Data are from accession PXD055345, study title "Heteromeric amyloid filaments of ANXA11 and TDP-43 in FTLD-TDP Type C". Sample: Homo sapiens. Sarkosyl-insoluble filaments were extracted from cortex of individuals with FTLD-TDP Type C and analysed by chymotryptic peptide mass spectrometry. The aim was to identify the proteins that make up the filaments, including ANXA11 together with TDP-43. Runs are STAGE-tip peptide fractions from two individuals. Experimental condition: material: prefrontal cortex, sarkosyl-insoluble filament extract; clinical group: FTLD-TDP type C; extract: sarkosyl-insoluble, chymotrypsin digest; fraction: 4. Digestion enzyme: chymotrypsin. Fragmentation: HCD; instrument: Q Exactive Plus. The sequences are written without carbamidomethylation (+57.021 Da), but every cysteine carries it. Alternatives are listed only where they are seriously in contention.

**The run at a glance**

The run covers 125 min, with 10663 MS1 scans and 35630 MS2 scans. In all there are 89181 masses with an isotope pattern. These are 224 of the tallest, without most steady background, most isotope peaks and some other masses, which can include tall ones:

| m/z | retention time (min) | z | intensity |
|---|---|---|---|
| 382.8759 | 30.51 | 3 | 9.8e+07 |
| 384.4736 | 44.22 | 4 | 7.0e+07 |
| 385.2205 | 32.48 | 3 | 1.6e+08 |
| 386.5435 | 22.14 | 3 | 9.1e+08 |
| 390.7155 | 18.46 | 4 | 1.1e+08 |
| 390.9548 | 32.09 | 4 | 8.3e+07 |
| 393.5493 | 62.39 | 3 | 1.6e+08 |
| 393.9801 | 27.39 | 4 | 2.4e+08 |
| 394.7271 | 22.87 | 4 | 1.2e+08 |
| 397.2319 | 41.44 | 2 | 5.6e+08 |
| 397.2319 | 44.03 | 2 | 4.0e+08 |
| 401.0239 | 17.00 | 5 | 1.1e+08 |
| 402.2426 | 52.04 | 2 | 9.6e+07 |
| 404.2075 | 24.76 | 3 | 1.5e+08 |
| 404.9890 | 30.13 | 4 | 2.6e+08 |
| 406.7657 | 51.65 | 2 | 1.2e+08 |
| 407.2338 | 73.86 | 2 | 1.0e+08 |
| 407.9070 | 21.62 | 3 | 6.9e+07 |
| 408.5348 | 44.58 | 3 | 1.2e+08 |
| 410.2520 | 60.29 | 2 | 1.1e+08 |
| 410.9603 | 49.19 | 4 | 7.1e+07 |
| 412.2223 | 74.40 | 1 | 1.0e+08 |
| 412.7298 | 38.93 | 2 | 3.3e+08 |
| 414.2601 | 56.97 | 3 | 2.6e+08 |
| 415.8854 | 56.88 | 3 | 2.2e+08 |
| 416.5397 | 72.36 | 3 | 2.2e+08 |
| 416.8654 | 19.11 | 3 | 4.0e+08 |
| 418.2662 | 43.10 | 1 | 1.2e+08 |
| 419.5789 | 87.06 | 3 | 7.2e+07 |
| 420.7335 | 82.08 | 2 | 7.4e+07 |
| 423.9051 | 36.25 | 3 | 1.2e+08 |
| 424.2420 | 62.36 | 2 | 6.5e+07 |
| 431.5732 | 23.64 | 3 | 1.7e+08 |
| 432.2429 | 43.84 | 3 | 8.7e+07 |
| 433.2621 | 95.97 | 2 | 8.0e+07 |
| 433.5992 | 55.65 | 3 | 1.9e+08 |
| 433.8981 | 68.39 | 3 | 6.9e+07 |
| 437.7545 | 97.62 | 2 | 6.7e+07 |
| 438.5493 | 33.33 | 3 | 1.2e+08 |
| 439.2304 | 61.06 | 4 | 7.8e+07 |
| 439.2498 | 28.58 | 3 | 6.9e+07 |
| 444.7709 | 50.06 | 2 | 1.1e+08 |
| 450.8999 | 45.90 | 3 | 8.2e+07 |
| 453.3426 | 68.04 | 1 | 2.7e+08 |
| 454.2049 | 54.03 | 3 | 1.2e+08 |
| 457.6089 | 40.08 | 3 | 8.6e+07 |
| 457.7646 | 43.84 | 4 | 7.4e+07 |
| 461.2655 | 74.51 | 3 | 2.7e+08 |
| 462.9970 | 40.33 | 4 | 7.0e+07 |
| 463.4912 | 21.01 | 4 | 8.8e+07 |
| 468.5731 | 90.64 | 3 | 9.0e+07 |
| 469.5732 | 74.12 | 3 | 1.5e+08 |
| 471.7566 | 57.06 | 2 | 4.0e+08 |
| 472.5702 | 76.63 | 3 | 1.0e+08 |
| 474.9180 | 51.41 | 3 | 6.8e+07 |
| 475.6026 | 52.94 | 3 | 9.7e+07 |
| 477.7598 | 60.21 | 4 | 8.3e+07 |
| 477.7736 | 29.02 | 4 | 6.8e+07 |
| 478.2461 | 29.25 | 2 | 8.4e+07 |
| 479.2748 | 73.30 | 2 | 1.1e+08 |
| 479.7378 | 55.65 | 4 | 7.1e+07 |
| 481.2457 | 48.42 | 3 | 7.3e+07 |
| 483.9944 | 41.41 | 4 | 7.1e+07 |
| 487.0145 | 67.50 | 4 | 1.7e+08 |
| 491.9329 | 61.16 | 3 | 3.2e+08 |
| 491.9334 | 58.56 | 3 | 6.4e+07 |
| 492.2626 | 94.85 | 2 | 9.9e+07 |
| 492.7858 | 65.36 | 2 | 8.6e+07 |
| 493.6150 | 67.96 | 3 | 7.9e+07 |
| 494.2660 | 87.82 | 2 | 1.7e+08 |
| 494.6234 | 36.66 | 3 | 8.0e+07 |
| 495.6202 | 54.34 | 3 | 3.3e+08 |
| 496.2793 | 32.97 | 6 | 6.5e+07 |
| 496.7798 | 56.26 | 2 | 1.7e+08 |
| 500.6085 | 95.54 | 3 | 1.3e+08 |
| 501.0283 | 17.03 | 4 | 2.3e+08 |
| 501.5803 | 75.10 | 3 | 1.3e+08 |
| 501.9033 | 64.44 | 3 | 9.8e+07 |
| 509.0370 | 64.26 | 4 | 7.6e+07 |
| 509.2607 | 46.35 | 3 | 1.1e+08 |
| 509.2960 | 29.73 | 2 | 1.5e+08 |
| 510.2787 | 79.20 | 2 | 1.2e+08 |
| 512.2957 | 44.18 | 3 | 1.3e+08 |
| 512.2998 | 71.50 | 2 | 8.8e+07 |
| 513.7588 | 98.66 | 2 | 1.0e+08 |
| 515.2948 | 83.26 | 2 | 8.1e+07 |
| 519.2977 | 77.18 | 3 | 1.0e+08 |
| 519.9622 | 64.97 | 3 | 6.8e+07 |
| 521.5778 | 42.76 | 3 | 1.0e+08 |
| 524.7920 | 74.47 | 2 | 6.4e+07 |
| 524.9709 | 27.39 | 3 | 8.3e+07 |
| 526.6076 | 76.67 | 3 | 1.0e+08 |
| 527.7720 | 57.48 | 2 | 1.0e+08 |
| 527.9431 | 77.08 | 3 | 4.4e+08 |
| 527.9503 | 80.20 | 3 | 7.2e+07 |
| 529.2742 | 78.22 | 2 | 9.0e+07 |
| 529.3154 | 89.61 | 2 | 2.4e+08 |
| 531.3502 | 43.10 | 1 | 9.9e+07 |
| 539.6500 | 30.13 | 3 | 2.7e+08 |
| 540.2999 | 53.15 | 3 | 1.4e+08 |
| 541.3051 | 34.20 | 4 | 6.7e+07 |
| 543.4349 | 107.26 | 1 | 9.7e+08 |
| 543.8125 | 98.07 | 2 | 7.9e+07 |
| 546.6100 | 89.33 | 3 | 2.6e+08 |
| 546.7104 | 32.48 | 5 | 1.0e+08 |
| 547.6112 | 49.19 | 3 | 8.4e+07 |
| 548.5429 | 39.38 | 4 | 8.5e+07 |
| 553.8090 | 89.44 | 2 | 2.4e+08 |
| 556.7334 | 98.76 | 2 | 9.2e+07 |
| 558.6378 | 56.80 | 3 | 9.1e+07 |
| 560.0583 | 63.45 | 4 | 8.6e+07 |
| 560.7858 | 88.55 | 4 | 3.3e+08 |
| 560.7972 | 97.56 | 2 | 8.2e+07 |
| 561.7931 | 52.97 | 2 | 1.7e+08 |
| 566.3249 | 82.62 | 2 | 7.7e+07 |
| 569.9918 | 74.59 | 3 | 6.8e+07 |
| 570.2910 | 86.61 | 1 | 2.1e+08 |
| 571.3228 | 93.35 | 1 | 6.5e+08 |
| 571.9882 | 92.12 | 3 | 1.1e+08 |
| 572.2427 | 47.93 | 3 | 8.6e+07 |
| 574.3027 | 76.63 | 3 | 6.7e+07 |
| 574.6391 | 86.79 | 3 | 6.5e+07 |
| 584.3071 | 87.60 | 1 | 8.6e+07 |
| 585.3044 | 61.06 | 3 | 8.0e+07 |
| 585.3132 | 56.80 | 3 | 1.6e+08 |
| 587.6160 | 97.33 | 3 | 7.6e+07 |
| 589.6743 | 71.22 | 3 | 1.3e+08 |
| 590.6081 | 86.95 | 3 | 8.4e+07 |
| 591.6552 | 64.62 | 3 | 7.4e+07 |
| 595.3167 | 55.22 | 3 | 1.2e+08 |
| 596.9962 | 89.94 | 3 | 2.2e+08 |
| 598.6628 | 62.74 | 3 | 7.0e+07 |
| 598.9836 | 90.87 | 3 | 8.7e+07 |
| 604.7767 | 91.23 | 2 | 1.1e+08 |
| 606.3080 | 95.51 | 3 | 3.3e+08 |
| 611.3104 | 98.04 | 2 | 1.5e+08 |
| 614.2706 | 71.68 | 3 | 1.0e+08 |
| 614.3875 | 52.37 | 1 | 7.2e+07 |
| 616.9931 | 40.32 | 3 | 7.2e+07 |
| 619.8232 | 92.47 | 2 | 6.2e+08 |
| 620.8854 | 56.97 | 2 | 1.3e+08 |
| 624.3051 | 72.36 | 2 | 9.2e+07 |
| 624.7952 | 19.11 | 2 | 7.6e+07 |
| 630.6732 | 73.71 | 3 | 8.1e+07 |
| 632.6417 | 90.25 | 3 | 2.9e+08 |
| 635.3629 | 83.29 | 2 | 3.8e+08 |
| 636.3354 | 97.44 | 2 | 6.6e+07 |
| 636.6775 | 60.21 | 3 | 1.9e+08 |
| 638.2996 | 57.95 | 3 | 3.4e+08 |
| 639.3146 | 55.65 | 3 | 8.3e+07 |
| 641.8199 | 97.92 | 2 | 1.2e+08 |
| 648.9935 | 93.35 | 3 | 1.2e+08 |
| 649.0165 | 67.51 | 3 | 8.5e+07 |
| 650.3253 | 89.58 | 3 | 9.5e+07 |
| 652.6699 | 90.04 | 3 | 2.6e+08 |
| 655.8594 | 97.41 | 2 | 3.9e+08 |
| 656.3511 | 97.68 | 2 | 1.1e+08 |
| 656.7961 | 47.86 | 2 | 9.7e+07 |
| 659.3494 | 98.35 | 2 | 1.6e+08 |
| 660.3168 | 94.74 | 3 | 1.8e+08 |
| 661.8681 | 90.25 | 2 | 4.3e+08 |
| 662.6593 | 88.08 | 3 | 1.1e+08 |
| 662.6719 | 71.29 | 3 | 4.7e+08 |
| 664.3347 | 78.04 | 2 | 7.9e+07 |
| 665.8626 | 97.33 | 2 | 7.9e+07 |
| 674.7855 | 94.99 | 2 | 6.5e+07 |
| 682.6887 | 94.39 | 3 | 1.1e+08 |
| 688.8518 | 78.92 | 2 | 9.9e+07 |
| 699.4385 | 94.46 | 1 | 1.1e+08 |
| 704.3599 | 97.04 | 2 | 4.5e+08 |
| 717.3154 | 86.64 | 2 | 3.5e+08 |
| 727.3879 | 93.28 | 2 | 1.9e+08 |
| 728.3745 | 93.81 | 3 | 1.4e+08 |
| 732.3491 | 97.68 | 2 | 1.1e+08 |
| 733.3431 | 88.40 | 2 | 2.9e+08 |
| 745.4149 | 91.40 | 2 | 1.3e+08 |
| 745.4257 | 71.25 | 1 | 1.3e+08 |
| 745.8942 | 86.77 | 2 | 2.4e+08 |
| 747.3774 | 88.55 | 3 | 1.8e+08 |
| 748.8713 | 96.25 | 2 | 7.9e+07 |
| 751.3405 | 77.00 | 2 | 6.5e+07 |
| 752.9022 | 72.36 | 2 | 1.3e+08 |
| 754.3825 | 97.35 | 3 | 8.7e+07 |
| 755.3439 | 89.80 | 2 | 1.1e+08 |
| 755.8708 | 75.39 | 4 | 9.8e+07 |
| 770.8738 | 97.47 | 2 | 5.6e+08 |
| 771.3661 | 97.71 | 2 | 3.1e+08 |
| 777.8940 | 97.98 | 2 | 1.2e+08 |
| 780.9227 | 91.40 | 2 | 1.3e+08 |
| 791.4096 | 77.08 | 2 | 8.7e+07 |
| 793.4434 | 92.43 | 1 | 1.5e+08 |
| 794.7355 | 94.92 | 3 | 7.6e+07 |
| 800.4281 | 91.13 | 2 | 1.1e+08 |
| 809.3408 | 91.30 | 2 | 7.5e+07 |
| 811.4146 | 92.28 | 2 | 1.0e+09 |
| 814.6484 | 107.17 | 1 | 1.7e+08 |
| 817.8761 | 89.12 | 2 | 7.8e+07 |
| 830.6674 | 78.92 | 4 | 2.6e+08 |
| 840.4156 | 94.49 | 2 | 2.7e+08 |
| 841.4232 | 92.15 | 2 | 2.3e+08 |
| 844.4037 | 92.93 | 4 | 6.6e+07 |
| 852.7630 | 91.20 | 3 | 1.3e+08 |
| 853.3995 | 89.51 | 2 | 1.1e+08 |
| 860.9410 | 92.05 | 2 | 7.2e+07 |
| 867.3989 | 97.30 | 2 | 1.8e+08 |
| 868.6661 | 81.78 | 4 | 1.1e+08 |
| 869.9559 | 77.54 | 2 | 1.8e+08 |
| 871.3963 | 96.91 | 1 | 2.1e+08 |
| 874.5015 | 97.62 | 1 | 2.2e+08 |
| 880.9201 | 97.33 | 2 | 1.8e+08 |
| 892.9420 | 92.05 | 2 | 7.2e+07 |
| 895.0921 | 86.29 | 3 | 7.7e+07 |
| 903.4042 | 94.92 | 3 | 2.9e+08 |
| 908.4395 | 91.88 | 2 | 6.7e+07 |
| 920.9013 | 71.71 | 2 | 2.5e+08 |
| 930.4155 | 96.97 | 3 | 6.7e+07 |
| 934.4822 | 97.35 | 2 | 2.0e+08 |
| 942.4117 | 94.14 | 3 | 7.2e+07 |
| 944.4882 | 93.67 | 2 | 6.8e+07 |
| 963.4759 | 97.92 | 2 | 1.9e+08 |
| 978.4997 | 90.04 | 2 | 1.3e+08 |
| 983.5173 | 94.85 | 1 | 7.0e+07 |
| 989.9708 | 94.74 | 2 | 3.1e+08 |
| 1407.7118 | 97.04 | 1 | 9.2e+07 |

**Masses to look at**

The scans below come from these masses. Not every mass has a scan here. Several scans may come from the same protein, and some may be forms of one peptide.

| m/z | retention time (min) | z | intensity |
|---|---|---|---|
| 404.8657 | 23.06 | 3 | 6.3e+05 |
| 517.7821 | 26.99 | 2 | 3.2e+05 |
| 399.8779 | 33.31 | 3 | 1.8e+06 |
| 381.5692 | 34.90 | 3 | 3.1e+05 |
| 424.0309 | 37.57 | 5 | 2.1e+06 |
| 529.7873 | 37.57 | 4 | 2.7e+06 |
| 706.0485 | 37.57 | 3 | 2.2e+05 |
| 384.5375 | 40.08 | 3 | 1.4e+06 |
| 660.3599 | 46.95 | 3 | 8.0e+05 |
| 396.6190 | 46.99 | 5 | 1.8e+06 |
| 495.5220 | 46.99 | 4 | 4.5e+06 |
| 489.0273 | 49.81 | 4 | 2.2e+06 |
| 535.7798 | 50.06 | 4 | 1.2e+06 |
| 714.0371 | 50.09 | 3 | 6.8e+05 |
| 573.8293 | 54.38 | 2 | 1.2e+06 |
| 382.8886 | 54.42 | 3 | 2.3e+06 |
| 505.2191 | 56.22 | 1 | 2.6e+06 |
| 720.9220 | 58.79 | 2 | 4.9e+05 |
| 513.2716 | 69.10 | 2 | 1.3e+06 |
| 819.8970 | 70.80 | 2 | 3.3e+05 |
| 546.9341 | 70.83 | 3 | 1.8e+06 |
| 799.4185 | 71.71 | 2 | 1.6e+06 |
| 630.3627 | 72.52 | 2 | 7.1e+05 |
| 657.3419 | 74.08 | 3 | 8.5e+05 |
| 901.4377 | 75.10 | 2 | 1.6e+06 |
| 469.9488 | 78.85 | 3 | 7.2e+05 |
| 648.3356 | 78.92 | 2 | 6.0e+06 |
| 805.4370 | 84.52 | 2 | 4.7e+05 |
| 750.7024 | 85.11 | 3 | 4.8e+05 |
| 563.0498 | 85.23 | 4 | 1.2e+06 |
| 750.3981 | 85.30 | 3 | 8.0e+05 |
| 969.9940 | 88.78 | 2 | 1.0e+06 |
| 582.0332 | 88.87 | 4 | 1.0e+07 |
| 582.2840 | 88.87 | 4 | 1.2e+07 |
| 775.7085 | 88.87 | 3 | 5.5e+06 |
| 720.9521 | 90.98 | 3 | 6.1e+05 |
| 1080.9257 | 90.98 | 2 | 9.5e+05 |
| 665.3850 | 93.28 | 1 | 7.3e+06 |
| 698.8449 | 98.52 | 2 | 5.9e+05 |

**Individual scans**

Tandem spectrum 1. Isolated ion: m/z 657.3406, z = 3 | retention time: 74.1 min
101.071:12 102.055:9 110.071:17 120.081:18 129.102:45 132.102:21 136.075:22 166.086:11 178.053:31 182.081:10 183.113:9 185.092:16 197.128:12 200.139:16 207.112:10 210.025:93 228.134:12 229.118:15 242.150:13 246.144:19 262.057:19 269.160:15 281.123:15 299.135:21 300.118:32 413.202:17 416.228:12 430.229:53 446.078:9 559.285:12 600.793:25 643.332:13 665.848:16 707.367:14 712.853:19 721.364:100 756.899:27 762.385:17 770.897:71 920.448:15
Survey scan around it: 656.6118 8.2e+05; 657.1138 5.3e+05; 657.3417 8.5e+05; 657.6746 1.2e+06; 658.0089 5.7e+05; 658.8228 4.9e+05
Matched peaks: 101.071 -> immonium Q, 102.055 -> immonium E, 129.102 -> a2, 132.102 -> y1, 185.092 -> int(PS), 197.128 -> int(VP), 228.134 -> y2-H2O, 229.118 -> y2-NH3, 242.150 -> int(QI), 246.144 -> y2, 281.123 -> int(PSN-H2O), 299.135 -> int(PSN), 413.202 -> y4-NH3, 430.229 -> y4, 600.793 -> b10 2+, 712.853 -> b12-NH3 2+, 721.364 -> b12 2+, 762.385 -> b13-NH3 2+, 770.897 -> b13 2+
Possible identities:
1. VGNKCDLREQIQVPSNL (prob. 0.90)

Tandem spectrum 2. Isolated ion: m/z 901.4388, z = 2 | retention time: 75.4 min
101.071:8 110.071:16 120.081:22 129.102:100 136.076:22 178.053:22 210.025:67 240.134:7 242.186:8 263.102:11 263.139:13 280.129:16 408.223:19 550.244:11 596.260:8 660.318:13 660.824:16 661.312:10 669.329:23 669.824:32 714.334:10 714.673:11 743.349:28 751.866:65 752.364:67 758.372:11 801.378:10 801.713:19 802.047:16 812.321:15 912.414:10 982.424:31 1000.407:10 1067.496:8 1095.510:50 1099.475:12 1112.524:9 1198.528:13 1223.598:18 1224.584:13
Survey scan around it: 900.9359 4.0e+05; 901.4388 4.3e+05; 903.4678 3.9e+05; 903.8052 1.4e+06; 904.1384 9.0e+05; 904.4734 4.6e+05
Matched peaks: -
Possible identities: no peptide assigned

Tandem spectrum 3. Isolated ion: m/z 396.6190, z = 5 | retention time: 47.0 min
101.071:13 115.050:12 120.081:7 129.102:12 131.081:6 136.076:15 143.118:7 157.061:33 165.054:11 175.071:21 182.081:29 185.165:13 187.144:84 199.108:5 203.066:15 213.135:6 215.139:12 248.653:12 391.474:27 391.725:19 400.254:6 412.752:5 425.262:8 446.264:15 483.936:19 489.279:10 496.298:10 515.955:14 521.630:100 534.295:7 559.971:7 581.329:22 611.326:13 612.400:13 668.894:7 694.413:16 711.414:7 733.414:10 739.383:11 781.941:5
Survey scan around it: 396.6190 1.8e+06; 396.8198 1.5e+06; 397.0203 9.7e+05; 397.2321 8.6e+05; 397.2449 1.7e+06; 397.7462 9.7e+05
Matched peaks: 101.071 -> immonium Q, 175.071 -> int(SD-CO), 187.144 -> a2, 203.066 -> int(SD), 213.135 -> y3 2+, 215.139 -> b2, 248.653 -> y4 2+, 425.262 -> y3, 446.264 -> y11 3+, 489.279 -> y12 3+, 496.298 -> y4, 521.630 -> y13 3+, 559.971 -> y14 3+, 611.326 -> y5, 668.894 -> y11 2+, 711.414 -> int(PETRVK), 733.414 -> y12 2+, 739.383 -> y6, 781.941 -> y13 2+
Possible identities:
1. TLSDPETRVKIQDAHRL (prob. 0.99)

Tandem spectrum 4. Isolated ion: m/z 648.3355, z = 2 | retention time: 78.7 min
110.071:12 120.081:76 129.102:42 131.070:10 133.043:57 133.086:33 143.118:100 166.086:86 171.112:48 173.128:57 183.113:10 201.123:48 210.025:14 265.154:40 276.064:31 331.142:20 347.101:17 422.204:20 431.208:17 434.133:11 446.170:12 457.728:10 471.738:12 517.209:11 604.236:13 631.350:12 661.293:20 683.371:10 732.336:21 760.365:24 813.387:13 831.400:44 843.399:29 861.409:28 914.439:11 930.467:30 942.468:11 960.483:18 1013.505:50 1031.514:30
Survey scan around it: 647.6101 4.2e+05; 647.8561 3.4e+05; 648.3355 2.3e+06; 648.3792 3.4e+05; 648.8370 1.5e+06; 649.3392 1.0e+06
Matched peaks: 120.081 -> immonium F, 133.043 -> immonium C(cam), 143.118 -> a2, 166.086 -> y1, 171.112 -> b2, 173.128 -> int(VT-CO), 183.113 -> int(VT-H2O), 201.123 -> int(VT), 265.154 -> y2, 276.064 -> int(CD), 331.142 -> b3, 347.101 -> int(CDA), 434.133 -> int(CDAS), 446.170 -> b4, 517.209 -> b5, 604.236 -> b6, 732.336 -> b7, 813.387 -> b8-H2O, 831.400 -> b8, 930.467 -> b9, 1013.505 -> b10-H2O, 1031.514 -> b10
Possible identities:
1. AVCDASKVVTVF (prob. 0.99)

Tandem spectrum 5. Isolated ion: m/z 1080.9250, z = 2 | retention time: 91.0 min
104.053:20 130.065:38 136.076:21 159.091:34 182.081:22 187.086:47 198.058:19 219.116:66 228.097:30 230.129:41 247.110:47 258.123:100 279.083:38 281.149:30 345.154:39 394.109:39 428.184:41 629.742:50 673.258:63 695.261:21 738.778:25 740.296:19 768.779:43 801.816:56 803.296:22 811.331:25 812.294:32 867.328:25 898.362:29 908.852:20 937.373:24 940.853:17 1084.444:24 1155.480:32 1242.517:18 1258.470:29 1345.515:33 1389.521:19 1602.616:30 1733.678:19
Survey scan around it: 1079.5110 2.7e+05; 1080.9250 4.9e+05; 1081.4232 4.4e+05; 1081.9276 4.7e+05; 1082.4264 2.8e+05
Matched peaks: 104.053 -> immonium M, 136.076 -> immonium Y, 159.091 -> immonium W, 182.081 -> y1, 219.116 -> int(M(ox)V-CO), 230.129 -> a2, 247.110 -> int(M(ox)V), 258.123 -> b2, 279.083 -> int(MM(ox)), 281.149 -> y2, 345.154 -> b3, 394.109 -> int(DMM(ox)), 428.184 -> y3, 740.296 -> int(PDNEHF), 801.816 -> b15 2+, 867.328 -> b16 2+, 908.852 -> y16 2+, 937.373 -> b8, 940.853 -> b17 2+, 1084.444 -> b9, 1155.480 -> b10, 1242.517 -> b11, 1602.616 -> b15, 1733.678 -> b16
Possible identities:
1. AWSPDNEHFASGGMDMM(ox)VY (prob. 0.98)

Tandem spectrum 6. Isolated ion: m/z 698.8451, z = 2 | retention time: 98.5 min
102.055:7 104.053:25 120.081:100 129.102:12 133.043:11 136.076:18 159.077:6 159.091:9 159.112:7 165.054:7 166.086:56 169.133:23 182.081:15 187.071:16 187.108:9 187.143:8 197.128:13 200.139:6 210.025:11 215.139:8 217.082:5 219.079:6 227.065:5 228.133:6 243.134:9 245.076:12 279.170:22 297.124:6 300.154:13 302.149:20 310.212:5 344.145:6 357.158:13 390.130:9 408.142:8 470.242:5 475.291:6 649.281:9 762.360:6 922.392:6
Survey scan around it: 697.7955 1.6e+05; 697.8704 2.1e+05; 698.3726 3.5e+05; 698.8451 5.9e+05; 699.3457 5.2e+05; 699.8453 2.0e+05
Matched peaks: 102.055 -> immonium E, 120.081 -> immonium F, 133.043 -> immonium C(cam), 136.076 -> immonium Y, 159.077 -> a2, 166.086 -> y1, 169.133 -> int(PV-CO), 187.071 -> b2, 197.128 -> int(PV), 215.139 -> int(LE-CO), 243.134 -> int(LE), 279.170 -> y2, 300.154 -> b3, 310.212 -> int(PVL), 357.158 -> int(CPV), 470.242 -> int(ICPV), 475.291 -> y4, 649.281 -> b6, 762.360 -> b7, 922.392 -> b8
Possible identities:
1. DALEGYICPVLF (prob. 0.99)

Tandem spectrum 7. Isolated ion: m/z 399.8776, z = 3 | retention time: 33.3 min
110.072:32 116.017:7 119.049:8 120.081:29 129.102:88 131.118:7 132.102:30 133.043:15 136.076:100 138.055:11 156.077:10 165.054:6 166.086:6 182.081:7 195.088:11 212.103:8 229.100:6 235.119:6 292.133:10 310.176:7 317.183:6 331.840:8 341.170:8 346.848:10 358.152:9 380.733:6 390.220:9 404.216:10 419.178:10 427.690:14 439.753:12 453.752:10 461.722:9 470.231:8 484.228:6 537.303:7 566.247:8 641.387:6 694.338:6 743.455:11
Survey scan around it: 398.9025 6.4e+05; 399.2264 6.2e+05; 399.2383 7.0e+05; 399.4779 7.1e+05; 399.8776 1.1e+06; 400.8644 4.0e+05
Matched peaks: 110.072 -> immonium H, 132.102 -> y1, 133.043 -> immonium C(cam), 136.076 -> immonium Y, 292.133 -> y2, 358.152 -> b3, 404.216 -> b7 2+, 453.752 -> b8 2+, 566.247 -> b5, 694.338 -> b6
Possible identities:
1. YGHHAKIVCL (prob. 0.99)

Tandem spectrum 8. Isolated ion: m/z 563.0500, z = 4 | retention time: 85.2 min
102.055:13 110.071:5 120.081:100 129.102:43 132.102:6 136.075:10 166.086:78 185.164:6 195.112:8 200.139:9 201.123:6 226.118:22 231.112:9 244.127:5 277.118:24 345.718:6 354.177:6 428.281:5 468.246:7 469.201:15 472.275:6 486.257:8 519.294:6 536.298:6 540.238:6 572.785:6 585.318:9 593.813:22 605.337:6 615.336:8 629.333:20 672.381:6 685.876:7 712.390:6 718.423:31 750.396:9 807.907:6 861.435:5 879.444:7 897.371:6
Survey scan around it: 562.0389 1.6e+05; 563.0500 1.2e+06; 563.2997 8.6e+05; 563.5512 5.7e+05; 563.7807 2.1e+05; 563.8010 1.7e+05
Matched peaks: 102.055 -> immonium E, 120.081 -> immonium F, 136.075 -> immonium Y, 166.086 -> y1, 200.139 -> b2, 226.118 -> int(PQ), 244.127 -> int(DK), 277.118 -> y2-H2O, 354.177 -> int(PQQ), 469.201 -> int(PQQD), 472.275 -> b8 2+, 486.257 -> int(LEDK), 519.294 -> int(NKYI), 536.298 -> b9 2+, 540.238 -> int(PQQDA), 593.813 -> b10 2+, 605.337 -> b5, 629.333 -> b11 2+, 685.876 -> b12 2+, 718.423 -> b6, 750.396 -> y6, 807.907 -> b14 2+, 861.435 -> y7-H2O, 879.444 -> y7
Possible identities:
1. AKNKYIPQQDALEDKIVEF (prob. 0.99)

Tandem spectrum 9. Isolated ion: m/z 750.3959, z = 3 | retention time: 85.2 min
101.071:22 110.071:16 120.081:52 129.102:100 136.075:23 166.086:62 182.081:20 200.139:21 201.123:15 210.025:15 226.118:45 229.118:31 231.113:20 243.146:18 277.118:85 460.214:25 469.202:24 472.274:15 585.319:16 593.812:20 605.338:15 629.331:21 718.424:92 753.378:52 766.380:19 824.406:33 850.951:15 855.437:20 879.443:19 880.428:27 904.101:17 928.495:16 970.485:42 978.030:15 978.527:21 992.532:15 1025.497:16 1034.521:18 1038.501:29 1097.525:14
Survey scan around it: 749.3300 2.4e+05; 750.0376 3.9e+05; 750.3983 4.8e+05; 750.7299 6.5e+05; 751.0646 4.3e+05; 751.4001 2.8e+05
Same neutral mass as scan 8, at another charge and at about the same time. Shared peaks include that scan's b2, b5, b6, b8 2+, b10 2+, b11 2+, y1 and y7.
Matched peaks: 101.071 -> immonium Q, 120.081 -> immonium F, 136.075 -> immonium Y, 166.086 -> y1, 200.139 -> b2, 201.123 -> int(VE-CO), 226.118 -> int(PQ), 229.118 -> int(VE), 243.146 -> int(KN), 277.118 -> y2-H2O, 469.202 -> int(PQQD), 472.274 -> b8 2+, 593.812 -> b10 2+, 605.338 -> b5, 629.331 -> b11 2+, 718.424 -> b6, 766.380 -> y13 2+, 879.443 -> y7, 928.495 -> b16 2+, 978.030 -> b17 2+, 978.527 -> b17 2+ M+1, 992.532 -> y8
Possible identities:
1. AKNKYIPQQDALEDKIVEF (prob. 0.99)

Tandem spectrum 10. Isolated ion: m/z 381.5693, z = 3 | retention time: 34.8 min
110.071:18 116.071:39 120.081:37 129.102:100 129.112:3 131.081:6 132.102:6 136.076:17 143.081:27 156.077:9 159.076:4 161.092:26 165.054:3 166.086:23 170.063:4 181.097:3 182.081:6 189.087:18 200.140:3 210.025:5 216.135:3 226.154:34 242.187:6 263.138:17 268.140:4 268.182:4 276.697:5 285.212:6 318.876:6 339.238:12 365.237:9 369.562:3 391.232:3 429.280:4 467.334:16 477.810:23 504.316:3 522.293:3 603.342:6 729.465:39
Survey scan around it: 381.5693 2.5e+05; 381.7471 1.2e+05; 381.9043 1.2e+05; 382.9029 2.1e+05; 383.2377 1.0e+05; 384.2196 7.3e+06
Matched peaks: 120.081 -> immonium F, 161.092 -> a2, 166.086 -> y1, 189.087 -> b2, 263.138 -> y2, 318.876 -> y8 3+, 339.238 -> int(PKL), 365.237 -> y6 2+, 391.232 -> y3, 429.280 -> y7 2+, 467.334 -> int(KPKL), 477.810 -> y8 2+, 504.316 -> y4, 729.465 -> y6
Possible identities:
1. STPKPKLKPF (prob. 0.99)

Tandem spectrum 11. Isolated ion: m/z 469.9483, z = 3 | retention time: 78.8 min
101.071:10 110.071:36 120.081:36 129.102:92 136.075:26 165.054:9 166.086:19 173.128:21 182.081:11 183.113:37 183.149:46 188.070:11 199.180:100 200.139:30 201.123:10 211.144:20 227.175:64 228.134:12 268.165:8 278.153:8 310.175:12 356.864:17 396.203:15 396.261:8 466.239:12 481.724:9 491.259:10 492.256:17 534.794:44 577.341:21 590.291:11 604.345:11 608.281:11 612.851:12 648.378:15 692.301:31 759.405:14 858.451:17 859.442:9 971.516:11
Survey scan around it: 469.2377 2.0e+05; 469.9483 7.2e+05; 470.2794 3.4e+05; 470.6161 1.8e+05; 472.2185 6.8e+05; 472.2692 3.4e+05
Matched peaks: 110.071 -> immonium H, 136.075 -> immonium Y, 182.081 -> y1, 199.180 -> a2, 227.175 -> b2, 268.165 -> int(PLG), 310.175 -> y2, 356.864 -> y10 3+, 396.261 -> int(PVAK), 492.256 -> int(PLGSH), 534.794 -> y10 2+, 858.451 -> y8
Possible identities:
1. LIIPLGSHPVAKY (prob. 0.99)

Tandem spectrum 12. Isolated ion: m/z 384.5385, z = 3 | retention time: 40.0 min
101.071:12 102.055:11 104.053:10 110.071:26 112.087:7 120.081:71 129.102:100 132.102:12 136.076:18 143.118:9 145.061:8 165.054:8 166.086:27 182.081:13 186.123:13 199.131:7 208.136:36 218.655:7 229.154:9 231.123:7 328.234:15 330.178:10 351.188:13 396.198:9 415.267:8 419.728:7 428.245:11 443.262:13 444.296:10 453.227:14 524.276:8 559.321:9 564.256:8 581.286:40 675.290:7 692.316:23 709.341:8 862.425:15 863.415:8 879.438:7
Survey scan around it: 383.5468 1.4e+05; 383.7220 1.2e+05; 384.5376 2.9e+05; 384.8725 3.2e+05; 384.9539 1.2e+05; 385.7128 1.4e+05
Matched peaks: 101.071 -> immonium Q, 104.053 -> immonium M, 112.087 -> immonium R-NH3, 120.081 -> immonium F, 145.061 -> b2, 166.086 -> y1, 186.123 -> int(GK), 330.178 -> b4, 415.267 -> a5, 419.728 -> b8-NH3 2+, 428.245 -> b8 2+, 443.262 -> b5, 453.227 -> y3, 524.276 -> y9-NH3 2+, 564.256 -> y4-NH3, 581.286 -> y4, 692.316 -> y5-NH3, 709.341 -> y5, 862.425 -> y7-NH3, 879.438 -> y7
Possible identities:
1. SGKGLQQRMF (prob. 0.99)

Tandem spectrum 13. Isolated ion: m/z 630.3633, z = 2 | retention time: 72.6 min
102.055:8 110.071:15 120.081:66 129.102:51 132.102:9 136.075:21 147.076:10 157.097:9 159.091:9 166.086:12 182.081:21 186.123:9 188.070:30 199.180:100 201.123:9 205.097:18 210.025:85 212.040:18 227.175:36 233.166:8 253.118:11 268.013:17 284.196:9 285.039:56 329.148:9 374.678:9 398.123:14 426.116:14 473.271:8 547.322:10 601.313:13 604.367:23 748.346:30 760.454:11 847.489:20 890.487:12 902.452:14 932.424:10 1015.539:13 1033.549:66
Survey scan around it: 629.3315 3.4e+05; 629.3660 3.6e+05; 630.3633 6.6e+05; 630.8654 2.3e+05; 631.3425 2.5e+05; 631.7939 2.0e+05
Matched peaks: 102.055 -> immonium E, 132.102 -> y1, 199.180 -> a2, 227.175 -> b2, 284.196 -> b3, 604.367 -> y6, 760.454 -> y8, 847.489 -> y9, 1015.539 -> b11, 1033.549 -> y11
Possible identities:
1. IIGESGVGKSSLL (prob. 0.99)

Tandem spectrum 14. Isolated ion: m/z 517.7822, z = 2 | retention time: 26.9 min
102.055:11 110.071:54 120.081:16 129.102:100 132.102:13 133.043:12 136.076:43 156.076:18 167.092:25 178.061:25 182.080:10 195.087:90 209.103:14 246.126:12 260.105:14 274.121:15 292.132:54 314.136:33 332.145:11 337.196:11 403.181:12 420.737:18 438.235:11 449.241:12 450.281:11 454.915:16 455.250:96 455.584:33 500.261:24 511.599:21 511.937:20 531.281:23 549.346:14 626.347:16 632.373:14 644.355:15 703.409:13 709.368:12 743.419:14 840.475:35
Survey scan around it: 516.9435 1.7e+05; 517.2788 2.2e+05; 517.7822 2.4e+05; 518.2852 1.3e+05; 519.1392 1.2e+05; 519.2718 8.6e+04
Against scan 7, the neutral mass is about 163.06 Da lighter. The peaks in common include scan 7's y1 and y2. Shifted by that mass: that scan's b3 to 195.087 (b2 here), b5 to 403.181 (b4 here), b6 to 531.281 (b5 here).
Matched peaks: 110.071 -> immonium H, 132.102 -> y1, 133.043 -> immonium C(cam), 167.092 -> a2, 195.087 -> b2, 209.103 -> int(HA), 260.105 -> int(VC), 274.121 -> y2-H2O, 292.132 -> y2, 314.136 -> b3-H2O, 332.145 -> b3, 337.196 -> int(HAK), 403.181 -> b4, 420.737 -> y7 2+, 450.281 -> int(HAKI), 531.281 -> b5, 626.347 -> b6-H2O, 632.373 -> y5, 644.355 -> b6, 703.409 -> y6, 743.419 -> b7, 840.475 -> y7
Possible identities:
1. GHHAKIVCL (prob. 0.99)

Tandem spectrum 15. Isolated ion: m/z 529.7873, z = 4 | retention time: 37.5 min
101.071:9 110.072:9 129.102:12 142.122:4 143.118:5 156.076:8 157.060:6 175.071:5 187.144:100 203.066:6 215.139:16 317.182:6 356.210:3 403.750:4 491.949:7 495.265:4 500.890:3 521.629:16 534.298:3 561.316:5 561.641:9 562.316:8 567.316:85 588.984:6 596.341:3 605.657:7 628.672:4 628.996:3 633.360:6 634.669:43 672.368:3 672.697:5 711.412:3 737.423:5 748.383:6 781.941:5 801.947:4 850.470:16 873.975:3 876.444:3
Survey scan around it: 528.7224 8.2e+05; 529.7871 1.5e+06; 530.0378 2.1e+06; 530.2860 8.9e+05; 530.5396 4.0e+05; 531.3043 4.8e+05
Against scan 3, the neutral mass is about 137.06 Da heavier. Shared peaks include that scan's b2. Shifted by that mass, divided by the ion's charge: scan 3's y3 to 562.316 (y4 here), y4 to 633.360 (y5 here), y4 2+ to 317.182 (y5 2+ here), y5 to 748.383 (y6 here), y6 to 876.444 (y7 here).
Matched peaks: 101.071 -> immonium Q, 110.072 -> immonium H, 156.076 -> y1, 175.071 -> int(SD-CO), 187.144 -> a2, 203.066 -> int(SD), 215.139 -> b2, 317.182 -> y5 2+, 491.949 -> y12 3+, 495.265 -> y8 2+, 562.316 -> y4, 567.316 -> y14 3+, 605.657 -> y15 3+, 633.360 -> y5, 634.669 -> y16 3+, 672.368 -> y17 3+, 672.697 -> y17 3+ M+1, 711.412 -> int(PETRVK), 737.423 -> y12 2+, 748.383 -> y6, 801.947 -> y13 2+, 850.470 -> y14 2+, 876.444 -> y7
Possible identities:
1. TLSDPETRVKIQDAHRLH (prob. 0.99)

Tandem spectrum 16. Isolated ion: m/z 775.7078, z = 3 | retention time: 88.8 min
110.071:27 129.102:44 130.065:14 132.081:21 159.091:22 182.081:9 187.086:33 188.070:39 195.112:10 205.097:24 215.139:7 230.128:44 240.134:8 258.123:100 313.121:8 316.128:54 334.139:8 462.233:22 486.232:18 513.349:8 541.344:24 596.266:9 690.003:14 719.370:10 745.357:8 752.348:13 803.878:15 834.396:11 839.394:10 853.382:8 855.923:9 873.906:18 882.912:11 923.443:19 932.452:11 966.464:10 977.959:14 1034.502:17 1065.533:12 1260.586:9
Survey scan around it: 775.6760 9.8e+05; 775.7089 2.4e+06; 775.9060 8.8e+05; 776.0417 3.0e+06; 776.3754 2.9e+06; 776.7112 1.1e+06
Matched peaks: 110.071 -> immonium H, 159.091 -> immonium W, 187.086 -> y1-H2O, 205.097 -> y1, 215.139 -> int(TL), 230.128 -> a2, 258.123 -> b2, 316.128 -> y2-H2O, 334.139 -> y2, 462.233 -> y3, 486.232 -> b4, 690.003 -> y18 3+, 719.370 -> y6, 803.878 -> b14 2+, 834.396 -> y7, 839.394 -> b15 2+, 853.382 -> b7, 855.923 -> y15 2+, 873.906 -> b16-H2O 2+, 882.912 -> b16 2+, 923.443 -> b17-H2O 2+, 932.452 -> b17 2+, 966.464 -> b8, 977.959 -> y17 2+, 1034.502 -> y18 2+, 1065.533 -> b9, 1260.586 -> y11
Possible identities:
1. AWLDEHTLVTTSHDASVKEW (prob. 0.99)

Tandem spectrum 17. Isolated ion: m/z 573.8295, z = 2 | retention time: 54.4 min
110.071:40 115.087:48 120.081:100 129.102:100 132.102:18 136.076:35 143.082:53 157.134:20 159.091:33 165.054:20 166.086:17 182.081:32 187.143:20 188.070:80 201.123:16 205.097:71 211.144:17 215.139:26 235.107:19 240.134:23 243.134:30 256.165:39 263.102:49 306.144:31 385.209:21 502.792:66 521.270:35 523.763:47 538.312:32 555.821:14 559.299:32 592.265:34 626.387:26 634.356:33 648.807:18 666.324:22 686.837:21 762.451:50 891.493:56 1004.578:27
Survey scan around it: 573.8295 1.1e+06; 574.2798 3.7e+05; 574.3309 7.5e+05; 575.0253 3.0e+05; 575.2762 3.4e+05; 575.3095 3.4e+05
Matched peaks: 115.087 -> a2, 143.082 -> b2, 159.091 -> immonium W, 205.097 -> y1, 215.139 -> int(LE-CO), 243.134 -> int(LE), 256.165 -> b3, 306.144 -> y2, 385.209 -> b4, 502.792 -> y8 2+, 521.270 -> y4, 538.312 -> y9 2+, 626.387 -> b6, 634.356 -> y5, 762.451 -> y6, 891.493 -> y7, 1004.578 -> y8
Possible identities:
1. AALEKIKSTW (prob. 0.99)

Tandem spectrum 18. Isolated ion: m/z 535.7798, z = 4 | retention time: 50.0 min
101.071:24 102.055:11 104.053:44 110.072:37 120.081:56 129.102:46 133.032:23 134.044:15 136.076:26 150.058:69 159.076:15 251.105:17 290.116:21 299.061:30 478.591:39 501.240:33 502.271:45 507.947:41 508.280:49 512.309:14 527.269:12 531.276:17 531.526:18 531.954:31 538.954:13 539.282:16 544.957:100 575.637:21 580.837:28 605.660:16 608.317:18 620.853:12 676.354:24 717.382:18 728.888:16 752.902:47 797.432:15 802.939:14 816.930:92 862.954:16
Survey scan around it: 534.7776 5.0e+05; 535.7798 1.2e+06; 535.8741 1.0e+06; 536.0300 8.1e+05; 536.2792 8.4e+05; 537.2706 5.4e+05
Matched peaks: 101.071 -> immonium Q, 102.055 -> immonium E, 104.053 -> immonium M, 110.072 -> immonium H, 150.058 -> y1, 159.076 -> int(GT), 251.105 -> y2, 290.116 -> y3-H2O, 478.591 -> b13 3+, 502.271 -> b14 3+, 512.309 -> b9 2+, 531.276 -> p-H2O 4+, 531.526 -> p-NH3 4+, 544.957 -> b15 3+, 580.837 -> b10 2+, 717.382 -> b13 2+, 752.902 -> b14 2+, 816.930 -> b15 2+
Possible identities:
1. RSVQVSRLPHSGEAQLSGTM (prob. 0.90)

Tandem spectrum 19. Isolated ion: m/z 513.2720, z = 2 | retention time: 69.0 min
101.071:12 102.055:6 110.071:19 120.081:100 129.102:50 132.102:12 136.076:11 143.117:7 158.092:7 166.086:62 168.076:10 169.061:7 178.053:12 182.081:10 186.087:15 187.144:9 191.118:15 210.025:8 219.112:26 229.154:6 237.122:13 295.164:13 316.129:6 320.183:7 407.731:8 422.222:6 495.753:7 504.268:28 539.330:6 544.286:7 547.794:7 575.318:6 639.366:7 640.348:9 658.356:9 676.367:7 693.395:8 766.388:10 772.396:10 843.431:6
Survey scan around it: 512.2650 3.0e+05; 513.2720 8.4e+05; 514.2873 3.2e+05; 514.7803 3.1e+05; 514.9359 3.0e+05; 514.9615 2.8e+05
Matched peaks: 101.071 -> a1, 120.081 -> immonium F, 158.092 -> a2, 166.086 -> y1, 168.076 -> b2-H2O, 169.061 -> b2-NH3, 186.087 -> b2, 219.112 -> y2-H2O, 237.122 -> y2, 316.129 -> b3-NH3, 422.222 -> b8-NH3 2+, 504.268 -> p-H2O 2+, 544.286 -> b5-H2O, 575.318 -> y5-NH3, 658.356 -> b6-NH3, 676.367 -> y6-NH3, 693.395 -> y6, 772.396 -> b7-NH3, 843.431 -> b8-NH3
Possible identities:
1. QGFTKINAF (prob. 0.95)

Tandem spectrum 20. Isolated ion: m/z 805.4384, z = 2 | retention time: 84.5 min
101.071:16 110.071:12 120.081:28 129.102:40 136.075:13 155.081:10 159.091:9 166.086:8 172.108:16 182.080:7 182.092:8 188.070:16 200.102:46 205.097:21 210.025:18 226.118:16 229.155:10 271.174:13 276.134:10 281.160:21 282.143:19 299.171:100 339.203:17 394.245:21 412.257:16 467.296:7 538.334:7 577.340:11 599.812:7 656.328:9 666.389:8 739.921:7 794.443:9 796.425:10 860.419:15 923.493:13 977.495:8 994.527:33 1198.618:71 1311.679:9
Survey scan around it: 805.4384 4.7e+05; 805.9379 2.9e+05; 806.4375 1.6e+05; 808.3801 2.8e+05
Matched peaks: 101.071 -> a1, 159.091 -> immonium W, 172.108 -> a2, 182.092 -> b2-H2O, 200.102 -> b2, 205.097 -> y1, 226.118 -> int(PQ), 271.174 -> a3, 276.134 -> y2, 281.160 -> b3-H2O, 282.143 -> b3-NH3, 299.171 -> b3, 339.203 -> int(LPQ), 394.245 -> b4-H2O, 412.257 -> b4, 467.296 -> int(PQIK), 538.334 -> int(PQIKA), 599.812 -> y10 2+, 666.389 -> int(PQIKAQ), 796.425 -> p-H2O 2+, 860.419 -> y7, 1198.618 -> y10
Possible identities:
1. QAVLPQIKAQQEAW (prob. 0.90)

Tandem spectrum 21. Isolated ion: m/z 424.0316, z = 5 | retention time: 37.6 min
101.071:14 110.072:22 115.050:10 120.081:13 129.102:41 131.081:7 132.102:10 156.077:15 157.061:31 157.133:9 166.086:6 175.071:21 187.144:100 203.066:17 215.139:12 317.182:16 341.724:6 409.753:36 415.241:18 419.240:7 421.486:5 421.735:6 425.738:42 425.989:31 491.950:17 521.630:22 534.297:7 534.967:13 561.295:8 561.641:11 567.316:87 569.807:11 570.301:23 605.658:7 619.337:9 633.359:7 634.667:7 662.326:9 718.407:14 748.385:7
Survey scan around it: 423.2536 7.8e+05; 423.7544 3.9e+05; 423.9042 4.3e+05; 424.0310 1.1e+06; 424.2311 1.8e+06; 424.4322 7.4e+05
The same neutral mass as scan 15, at another charge and at about the same time. Shared peaks include that scan's y1, y5, y5 2+, y6, y12 3+, y14 3+, y15 3+ and y16 3+.
Matched peaks: 101.071 -> immonium Q, 110.072 -> immonium H, 156.077 -> y1, 175.071 -> int(SD-CO), 187.144 -> a2, 203.066 -> int(SD), 215.139 -> b2, 317.182 -> y5 2+, 491.950 -> y12 3+, 534.967 -> y13 3+, 567.316 -> y14 3+, 605.658 -> y15 3+, 633.359 -> y5, 634.667 -> y16 3+, 748.385 -> y6
Possible identities:
1. TLSDPETRVKIQDAHRLH (prob. 0.90)

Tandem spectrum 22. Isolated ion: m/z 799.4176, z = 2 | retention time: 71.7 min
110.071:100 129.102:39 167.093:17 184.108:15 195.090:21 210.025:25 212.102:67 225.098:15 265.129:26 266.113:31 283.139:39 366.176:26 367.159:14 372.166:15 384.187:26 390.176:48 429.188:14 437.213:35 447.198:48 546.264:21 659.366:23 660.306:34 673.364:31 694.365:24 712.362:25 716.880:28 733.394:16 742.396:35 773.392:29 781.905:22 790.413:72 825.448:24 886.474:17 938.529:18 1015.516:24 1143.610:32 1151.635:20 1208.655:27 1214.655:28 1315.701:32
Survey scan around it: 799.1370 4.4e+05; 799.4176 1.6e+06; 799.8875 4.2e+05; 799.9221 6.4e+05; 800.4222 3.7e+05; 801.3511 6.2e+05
Matched peaks: 110.071 -> immonium H, 184.108 -> a2, 212.102 -> b2, 225.098 -> int(HS), 265.129 -> b3-H2O, 266.113 -> b3-NH3, 283.139 -> b3, 366.176 -> b4-H2O, 367.159 -> b4-NH3, 372.166 -> y3-H2O, 384.187 -> b4, 390.176 -> y3, 429.188 -> y4-H2O, 437.213 -> b5-H2O, 447.198 -> y4, 546.264 -> y5, 660.306 -> y6, 673.364 -> b13 2+, 712.362 -> b7, 716.880 -> b14 2+, 733.394 -> y14-H2O 2+, 742.396 -> y14 2+, 773.392 -> y7, 790.413 -> p-H2O 2+, 825.448 -> b8, 886.474 -> y8, 938.529 -> b9, 1015.516 -> y9, 1143.610 -> y10, 1151.635 -> b11, 1208.655 -> b12, 1214.655 -> y11, 1315.701 -> y12
Possible identities:
1. NPATAKEIINVGHSF (prob. 0.99)

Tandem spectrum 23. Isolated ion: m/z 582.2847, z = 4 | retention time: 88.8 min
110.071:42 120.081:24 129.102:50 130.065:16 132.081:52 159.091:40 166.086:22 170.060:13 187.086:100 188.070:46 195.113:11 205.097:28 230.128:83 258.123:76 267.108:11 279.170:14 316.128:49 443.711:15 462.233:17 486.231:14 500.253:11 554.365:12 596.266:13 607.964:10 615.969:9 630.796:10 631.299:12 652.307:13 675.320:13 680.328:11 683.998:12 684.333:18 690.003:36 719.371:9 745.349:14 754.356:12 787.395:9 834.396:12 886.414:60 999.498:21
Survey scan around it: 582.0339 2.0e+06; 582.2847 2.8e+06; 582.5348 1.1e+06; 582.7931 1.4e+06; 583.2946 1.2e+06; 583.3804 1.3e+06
Matched peaks: 110.071 -> immonium H, 159.091 -> immonium W, 187.086 -> y1-H2O, 205.097 -> y1, 230.128 -> a2, 258.123 -> b2, 267.108 -> int(EH), 316.128 -> y2-H2O, 462.233 -> y3, 486.231 -> b4, 630.796 -> y11 2+, 631.299 -> y11 2+ M+1, 652.307 -> y17 3+, 680.328 -> y12 2+, 690.003 -> y18 3+, 719.371 -> y6, 787.395 -> y14 2+, 834.396 -> y7
Possible identities:
1. AWLDEHTLVTTSHDASVKEW isolated at M+1 (prob. 0.99)

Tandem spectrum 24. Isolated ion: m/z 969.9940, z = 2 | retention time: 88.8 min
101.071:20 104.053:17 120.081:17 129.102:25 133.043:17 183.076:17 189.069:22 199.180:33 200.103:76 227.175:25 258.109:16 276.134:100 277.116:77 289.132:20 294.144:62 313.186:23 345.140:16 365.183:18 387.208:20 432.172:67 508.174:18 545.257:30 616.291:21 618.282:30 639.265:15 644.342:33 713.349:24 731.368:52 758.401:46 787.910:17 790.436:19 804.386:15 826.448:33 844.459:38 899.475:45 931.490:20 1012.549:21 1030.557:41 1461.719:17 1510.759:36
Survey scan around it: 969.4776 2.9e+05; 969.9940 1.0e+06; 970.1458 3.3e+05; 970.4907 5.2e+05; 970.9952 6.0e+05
Matched peaks: 101.071 -> immonium Q, 120.081 -> immonium F, 133.043 -> immonium C(cam), 199.180 -> a2, 200.103 -> int(AQ), 227.175 -> b2, 258.109 -> int(EQ), 276.134 -> y2-H2O, 277.116 -> y2-NH3, 289.132 -> int(CK), 294.144 -> y2, 313.186 -> int(QLA), 345.140 -> int(SEQ), 365.183 -> y3, 387.208 -> b3, 432.172 -> int(SSEQ), 644.342 -> b5, 731.368 -> b6, 787.910 -> b14 2+, 804.386 -> y7-H2O, 826.448 -> b7-H2O, 844.459 -> b7, 931.490 -> b8, 1012.549 -> b9-H2O, 1030.557 -> b9, 1461.719 -> b13
Possible identities:
1. IICKESISVSSEQLAQF (prob. 0.99)

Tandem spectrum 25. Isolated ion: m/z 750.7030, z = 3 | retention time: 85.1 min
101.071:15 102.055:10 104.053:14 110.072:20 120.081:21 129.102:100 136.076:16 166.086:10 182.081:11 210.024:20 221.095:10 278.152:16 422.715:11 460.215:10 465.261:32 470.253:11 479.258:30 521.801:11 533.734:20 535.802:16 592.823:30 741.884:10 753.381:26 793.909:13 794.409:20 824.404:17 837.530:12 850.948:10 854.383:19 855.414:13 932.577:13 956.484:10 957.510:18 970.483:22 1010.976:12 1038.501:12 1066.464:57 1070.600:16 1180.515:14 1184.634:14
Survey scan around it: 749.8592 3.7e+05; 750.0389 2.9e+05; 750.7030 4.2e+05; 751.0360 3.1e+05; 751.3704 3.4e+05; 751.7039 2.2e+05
Matched peaks: 101.071 -> immonium Q, 102.055 -> immonium E, 104.053 -> immonium M, 136.076 -> immonium Y, 182.081 -> y1, 460.215 -> b4, 753.381 -> b7, 824.404 -> y7, 855.414 -> b16 2+, 970.483 -> b18 2+, 1038.501 -> y9
Possible identities:
1. SRSEPPVSEQ(deam)LDVAGRVMQY isolated at M+1 (prob. 0.80)
2. SRSEPPVSEQLDVAGRVMQY isolated at M+2 (prob. 0.10)
Deamidation and a 13C precursor both add about 1 Da.
Probable second peptide in the scan: TKENRQSIINPDWNFEKM (3+), giving 278.152 -> y2, 854.383 -> y6, 957.510 -> b8, 1066.464 -> y8, 1184.634 -> b10

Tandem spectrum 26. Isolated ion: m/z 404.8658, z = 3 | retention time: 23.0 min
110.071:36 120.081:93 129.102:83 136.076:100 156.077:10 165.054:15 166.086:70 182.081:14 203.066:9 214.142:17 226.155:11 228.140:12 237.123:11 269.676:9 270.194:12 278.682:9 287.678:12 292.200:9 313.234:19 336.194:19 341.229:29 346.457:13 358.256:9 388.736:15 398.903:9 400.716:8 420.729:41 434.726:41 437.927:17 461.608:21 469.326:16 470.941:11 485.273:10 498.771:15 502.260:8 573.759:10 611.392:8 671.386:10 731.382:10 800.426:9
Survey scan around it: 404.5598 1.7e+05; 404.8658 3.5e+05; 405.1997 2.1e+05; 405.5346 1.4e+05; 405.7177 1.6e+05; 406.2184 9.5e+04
Matched peaks: 110.071 -> immonium H, 136.076 -> immonium Y, 182.081 -> y1, 434.726 -> b7 2+, 485.273 -> b4-H2O, 731.382 -> b6
Possible identities:
1. RKSMVEHYY (prob. 0.90)

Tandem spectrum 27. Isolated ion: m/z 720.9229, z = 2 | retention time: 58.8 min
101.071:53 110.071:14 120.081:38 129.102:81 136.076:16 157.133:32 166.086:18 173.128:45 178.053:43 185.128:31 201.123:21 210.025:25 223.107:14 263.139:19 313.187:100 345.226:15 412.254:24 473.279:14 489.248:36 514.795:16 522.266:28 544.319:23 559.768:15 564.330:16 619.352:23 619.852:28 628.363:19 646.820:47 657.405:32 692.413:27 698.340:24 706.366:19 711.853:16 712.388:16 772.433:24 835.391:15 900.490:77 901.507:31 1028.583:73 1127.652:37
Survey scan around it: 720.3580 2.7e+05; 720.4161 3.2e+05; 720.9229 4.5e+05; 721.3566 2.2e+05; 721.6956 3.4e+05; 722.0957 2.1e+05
Matched peaks: 101.071 -> immonium Q, 157.133 -> a2, 185.128 -> b2, 313.187 -> b3, 345.226 -> y3, 412.254 -> b4, 473.279 -> y4, 514.795 -> y9 2+, 544.319 -> y5, 564.330 -> y10 2+, 619.352 -> y11-H2O 2+, 619.852 -> y11-NH3 2+, 628.363 -> y11 2+, 657.405 -> y6, 772.433 -> y7, 900.490 -> y8, 1028.583 -> y9, 1127.652 -> y10
Possible identities:
1. ALQVKQDLAQGRL isolated at M+1 (prob. 0.99)

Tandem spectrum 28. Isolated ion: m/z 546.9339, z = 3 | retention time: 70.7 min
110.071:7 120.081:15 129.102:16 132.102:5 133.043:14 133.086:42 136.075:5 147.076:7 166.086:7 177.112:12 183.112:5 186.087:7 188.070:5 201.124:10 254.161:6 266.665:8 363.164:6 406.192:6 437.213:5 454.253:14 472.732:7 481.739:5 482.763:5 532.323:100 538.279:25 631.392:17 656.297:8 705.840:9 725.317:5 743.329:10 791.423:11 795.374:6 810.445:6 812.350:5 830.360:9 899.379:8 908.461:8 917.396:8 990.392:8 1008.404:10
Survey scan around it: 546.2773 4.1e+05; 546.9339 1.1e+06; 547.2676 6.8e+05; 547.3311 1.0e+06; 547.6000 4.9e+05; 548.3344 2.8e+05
Matched peaks: 120.081 -> immonium F, 133.043 -> immonium C(cam), 166.086 -> y1, 201.124 -> a2, 254.161 -> int(PR), 266.665 -> y4 2+, 532.323 -> y4, 631.392 -> y5, 656.297 -> b6-H2O, 705.840 -> y12 2+, 743.329 -> b7-H2O, 791.423 -> y6, 830.360 -> b8-H2O, 990.392 -> b9-H2O, 1008.404 -> b9
Possible identities:
1. EVDRSSSSCVPRLF (prob. 0.90)

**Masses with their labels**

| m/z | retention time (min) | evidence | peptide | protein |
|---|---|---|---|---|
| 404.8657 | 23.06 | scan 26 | RKSMVEHYY | RAB33A |
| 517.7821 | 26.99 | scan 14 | GHHAKIVCL | WDR1 |
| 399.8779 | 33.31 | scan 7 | YGHHAKIVCL | WDR1 |
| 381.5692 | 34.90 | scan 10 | STPKPKLKPF | PACS1 |
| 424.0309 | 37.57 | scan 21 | TLSDPETRVKIQDAHRLH | WDR1 |
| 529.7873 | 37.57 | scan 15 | TLSDPETRVKIQDAHRLH | WDR1 |
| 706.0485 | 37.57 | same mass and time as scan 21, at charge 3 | TLSDPETRVKIQDAHRLH | WDR1 |
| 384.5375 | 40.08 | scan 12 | SGKGLQQRMF | FARP1 |
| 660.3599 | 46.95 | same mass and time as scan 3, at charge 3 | TLSDPETRVKIQDAHRL | WDR1 |
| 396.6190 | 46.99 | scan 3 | TLSDPETRVKIQDAHRL | WDR1 |
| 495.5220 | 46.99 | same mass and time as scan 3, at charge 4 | TLSDPETRVKIQDAHRL | WDR1 |
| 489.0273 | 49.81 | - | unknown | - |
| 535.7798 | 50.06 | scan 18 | RSVQVSRLPHSGEAQLSGTM | PACS1 |
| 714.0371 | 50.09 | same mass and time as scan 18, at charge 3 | RSVQVSRLPHSGEAQLSGTM | PACS1 |
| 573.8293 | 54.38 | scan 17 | AALEKIKSTW | PACS1 |
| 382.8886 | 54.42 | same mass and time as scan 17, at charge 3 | AALEKIKSTW | PACS1 |
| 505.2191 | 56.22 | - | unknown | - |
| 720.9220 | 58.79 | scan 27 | ALQVKQDLAQGRL isolated at M+1 | FARP1 |
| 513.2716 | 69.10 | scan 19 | QGFTKINAF | FARP1 |
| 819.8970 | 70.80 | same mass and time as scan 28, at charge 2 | EVDRSSSSCVPRLF | PACS1 |
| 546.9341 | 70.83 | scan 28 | EVDRSSSSCVPRLF | PACS1 |
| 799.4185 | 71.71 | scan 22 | NPATAKEIINVGHSF | CA1 |
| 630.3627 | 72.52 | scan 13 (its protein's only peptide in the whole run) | IIGESGVGKSSLL | RAB18 (rests on one peptide) |
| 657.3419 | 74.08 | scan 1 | VGNKCDLREQIQVPSNL | RAB33A |
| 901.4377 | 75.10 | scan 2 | unknown | - |
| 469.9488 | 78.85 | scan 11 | LIIPLGSHPVAKY | PACS1 |
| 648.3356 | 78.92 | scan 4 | AVCDASKVVTVF | WDR1 |
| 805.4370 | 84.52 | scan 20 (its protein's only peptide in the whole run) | QAVLPQIKAQQEAW | ARHGAP44 (rests on one peptide) |
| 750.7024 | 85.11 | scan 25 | SRSEPPVSEQ(deam)LDVAGRVMQY isolated at M+1 (uncertain) | PACS1 |
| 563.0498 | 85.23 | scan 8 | AKNKYIPQQDALEDKIVEF | FARP1 |
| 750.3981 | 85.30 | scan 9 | AKNKYIPQQDALEDKIVEF | FARP1 |
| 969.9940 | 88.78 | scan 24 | IICKESISVSSEQLAQF | CA1 |
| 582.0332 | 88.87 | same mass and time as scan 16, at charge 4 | AWLDEHTLVTTSHDASVKEW | WDR1 |
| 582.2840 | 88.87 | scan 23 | AWLDEHTLVTTSHDASVKEW isolated at M+1 | WDR1 |
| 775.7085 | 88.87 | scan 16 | AWLDEHTLVTTSHDASVKEW | WDR1 |
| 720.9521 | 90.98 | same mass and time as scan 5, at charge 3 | AWSPDNEHFASGGMDMM(ox)VY | WDR1 |
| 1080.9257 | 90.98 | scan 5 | AWSPDNEHFASGGMDMM(ox)VY | WDR1 |
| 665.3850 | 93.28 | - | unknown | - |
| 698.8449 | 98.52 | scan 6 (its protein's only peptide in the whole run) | DALEGYICPVLF | TMEM38A (rests on one peptide) |

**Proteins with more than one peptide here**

- Scans 1 and 26: 2 peptides of Ras-related protein Rab-33A (RAB33A, Q14088). These scans cover residues 99-107 and 149-165 of its 237 residues.
- Scans 3, 4, 5, 7, 14, 15, 16, 21 and 23: 7 peptides of WD repeat-containing protein 1 (WDR1, O75083). These scans cover residues 505-516, 529-557, 560-577 and 583-602 of its 606 residues.
- Scans 8, 9, 12, 19 and 27: 4 peptides of FERM, ARHGEF and pleckstrin domain-containing protein 1 (FARP1, Q9Y4F1). These scans cover residues 137-149, 181-199, 253-261 and 770-779 of its 1045 residues.
- Scans 10, 11, 17, 18, 25 and 28: 6 peptides of Phosphofurin acidic cluster sorting protein 1 (PACS1, Q6VY07). These scans cover residues 108-121, 393-402, 435-444, 660-672, 694-713 and 854-873 of its 963 residues.
- Scans 22 and 24: 2 peptides of Carbonic anhydrase 1 (CA1, P00915). These scans cover residues 53-67 and 211-227 of its 261 residues.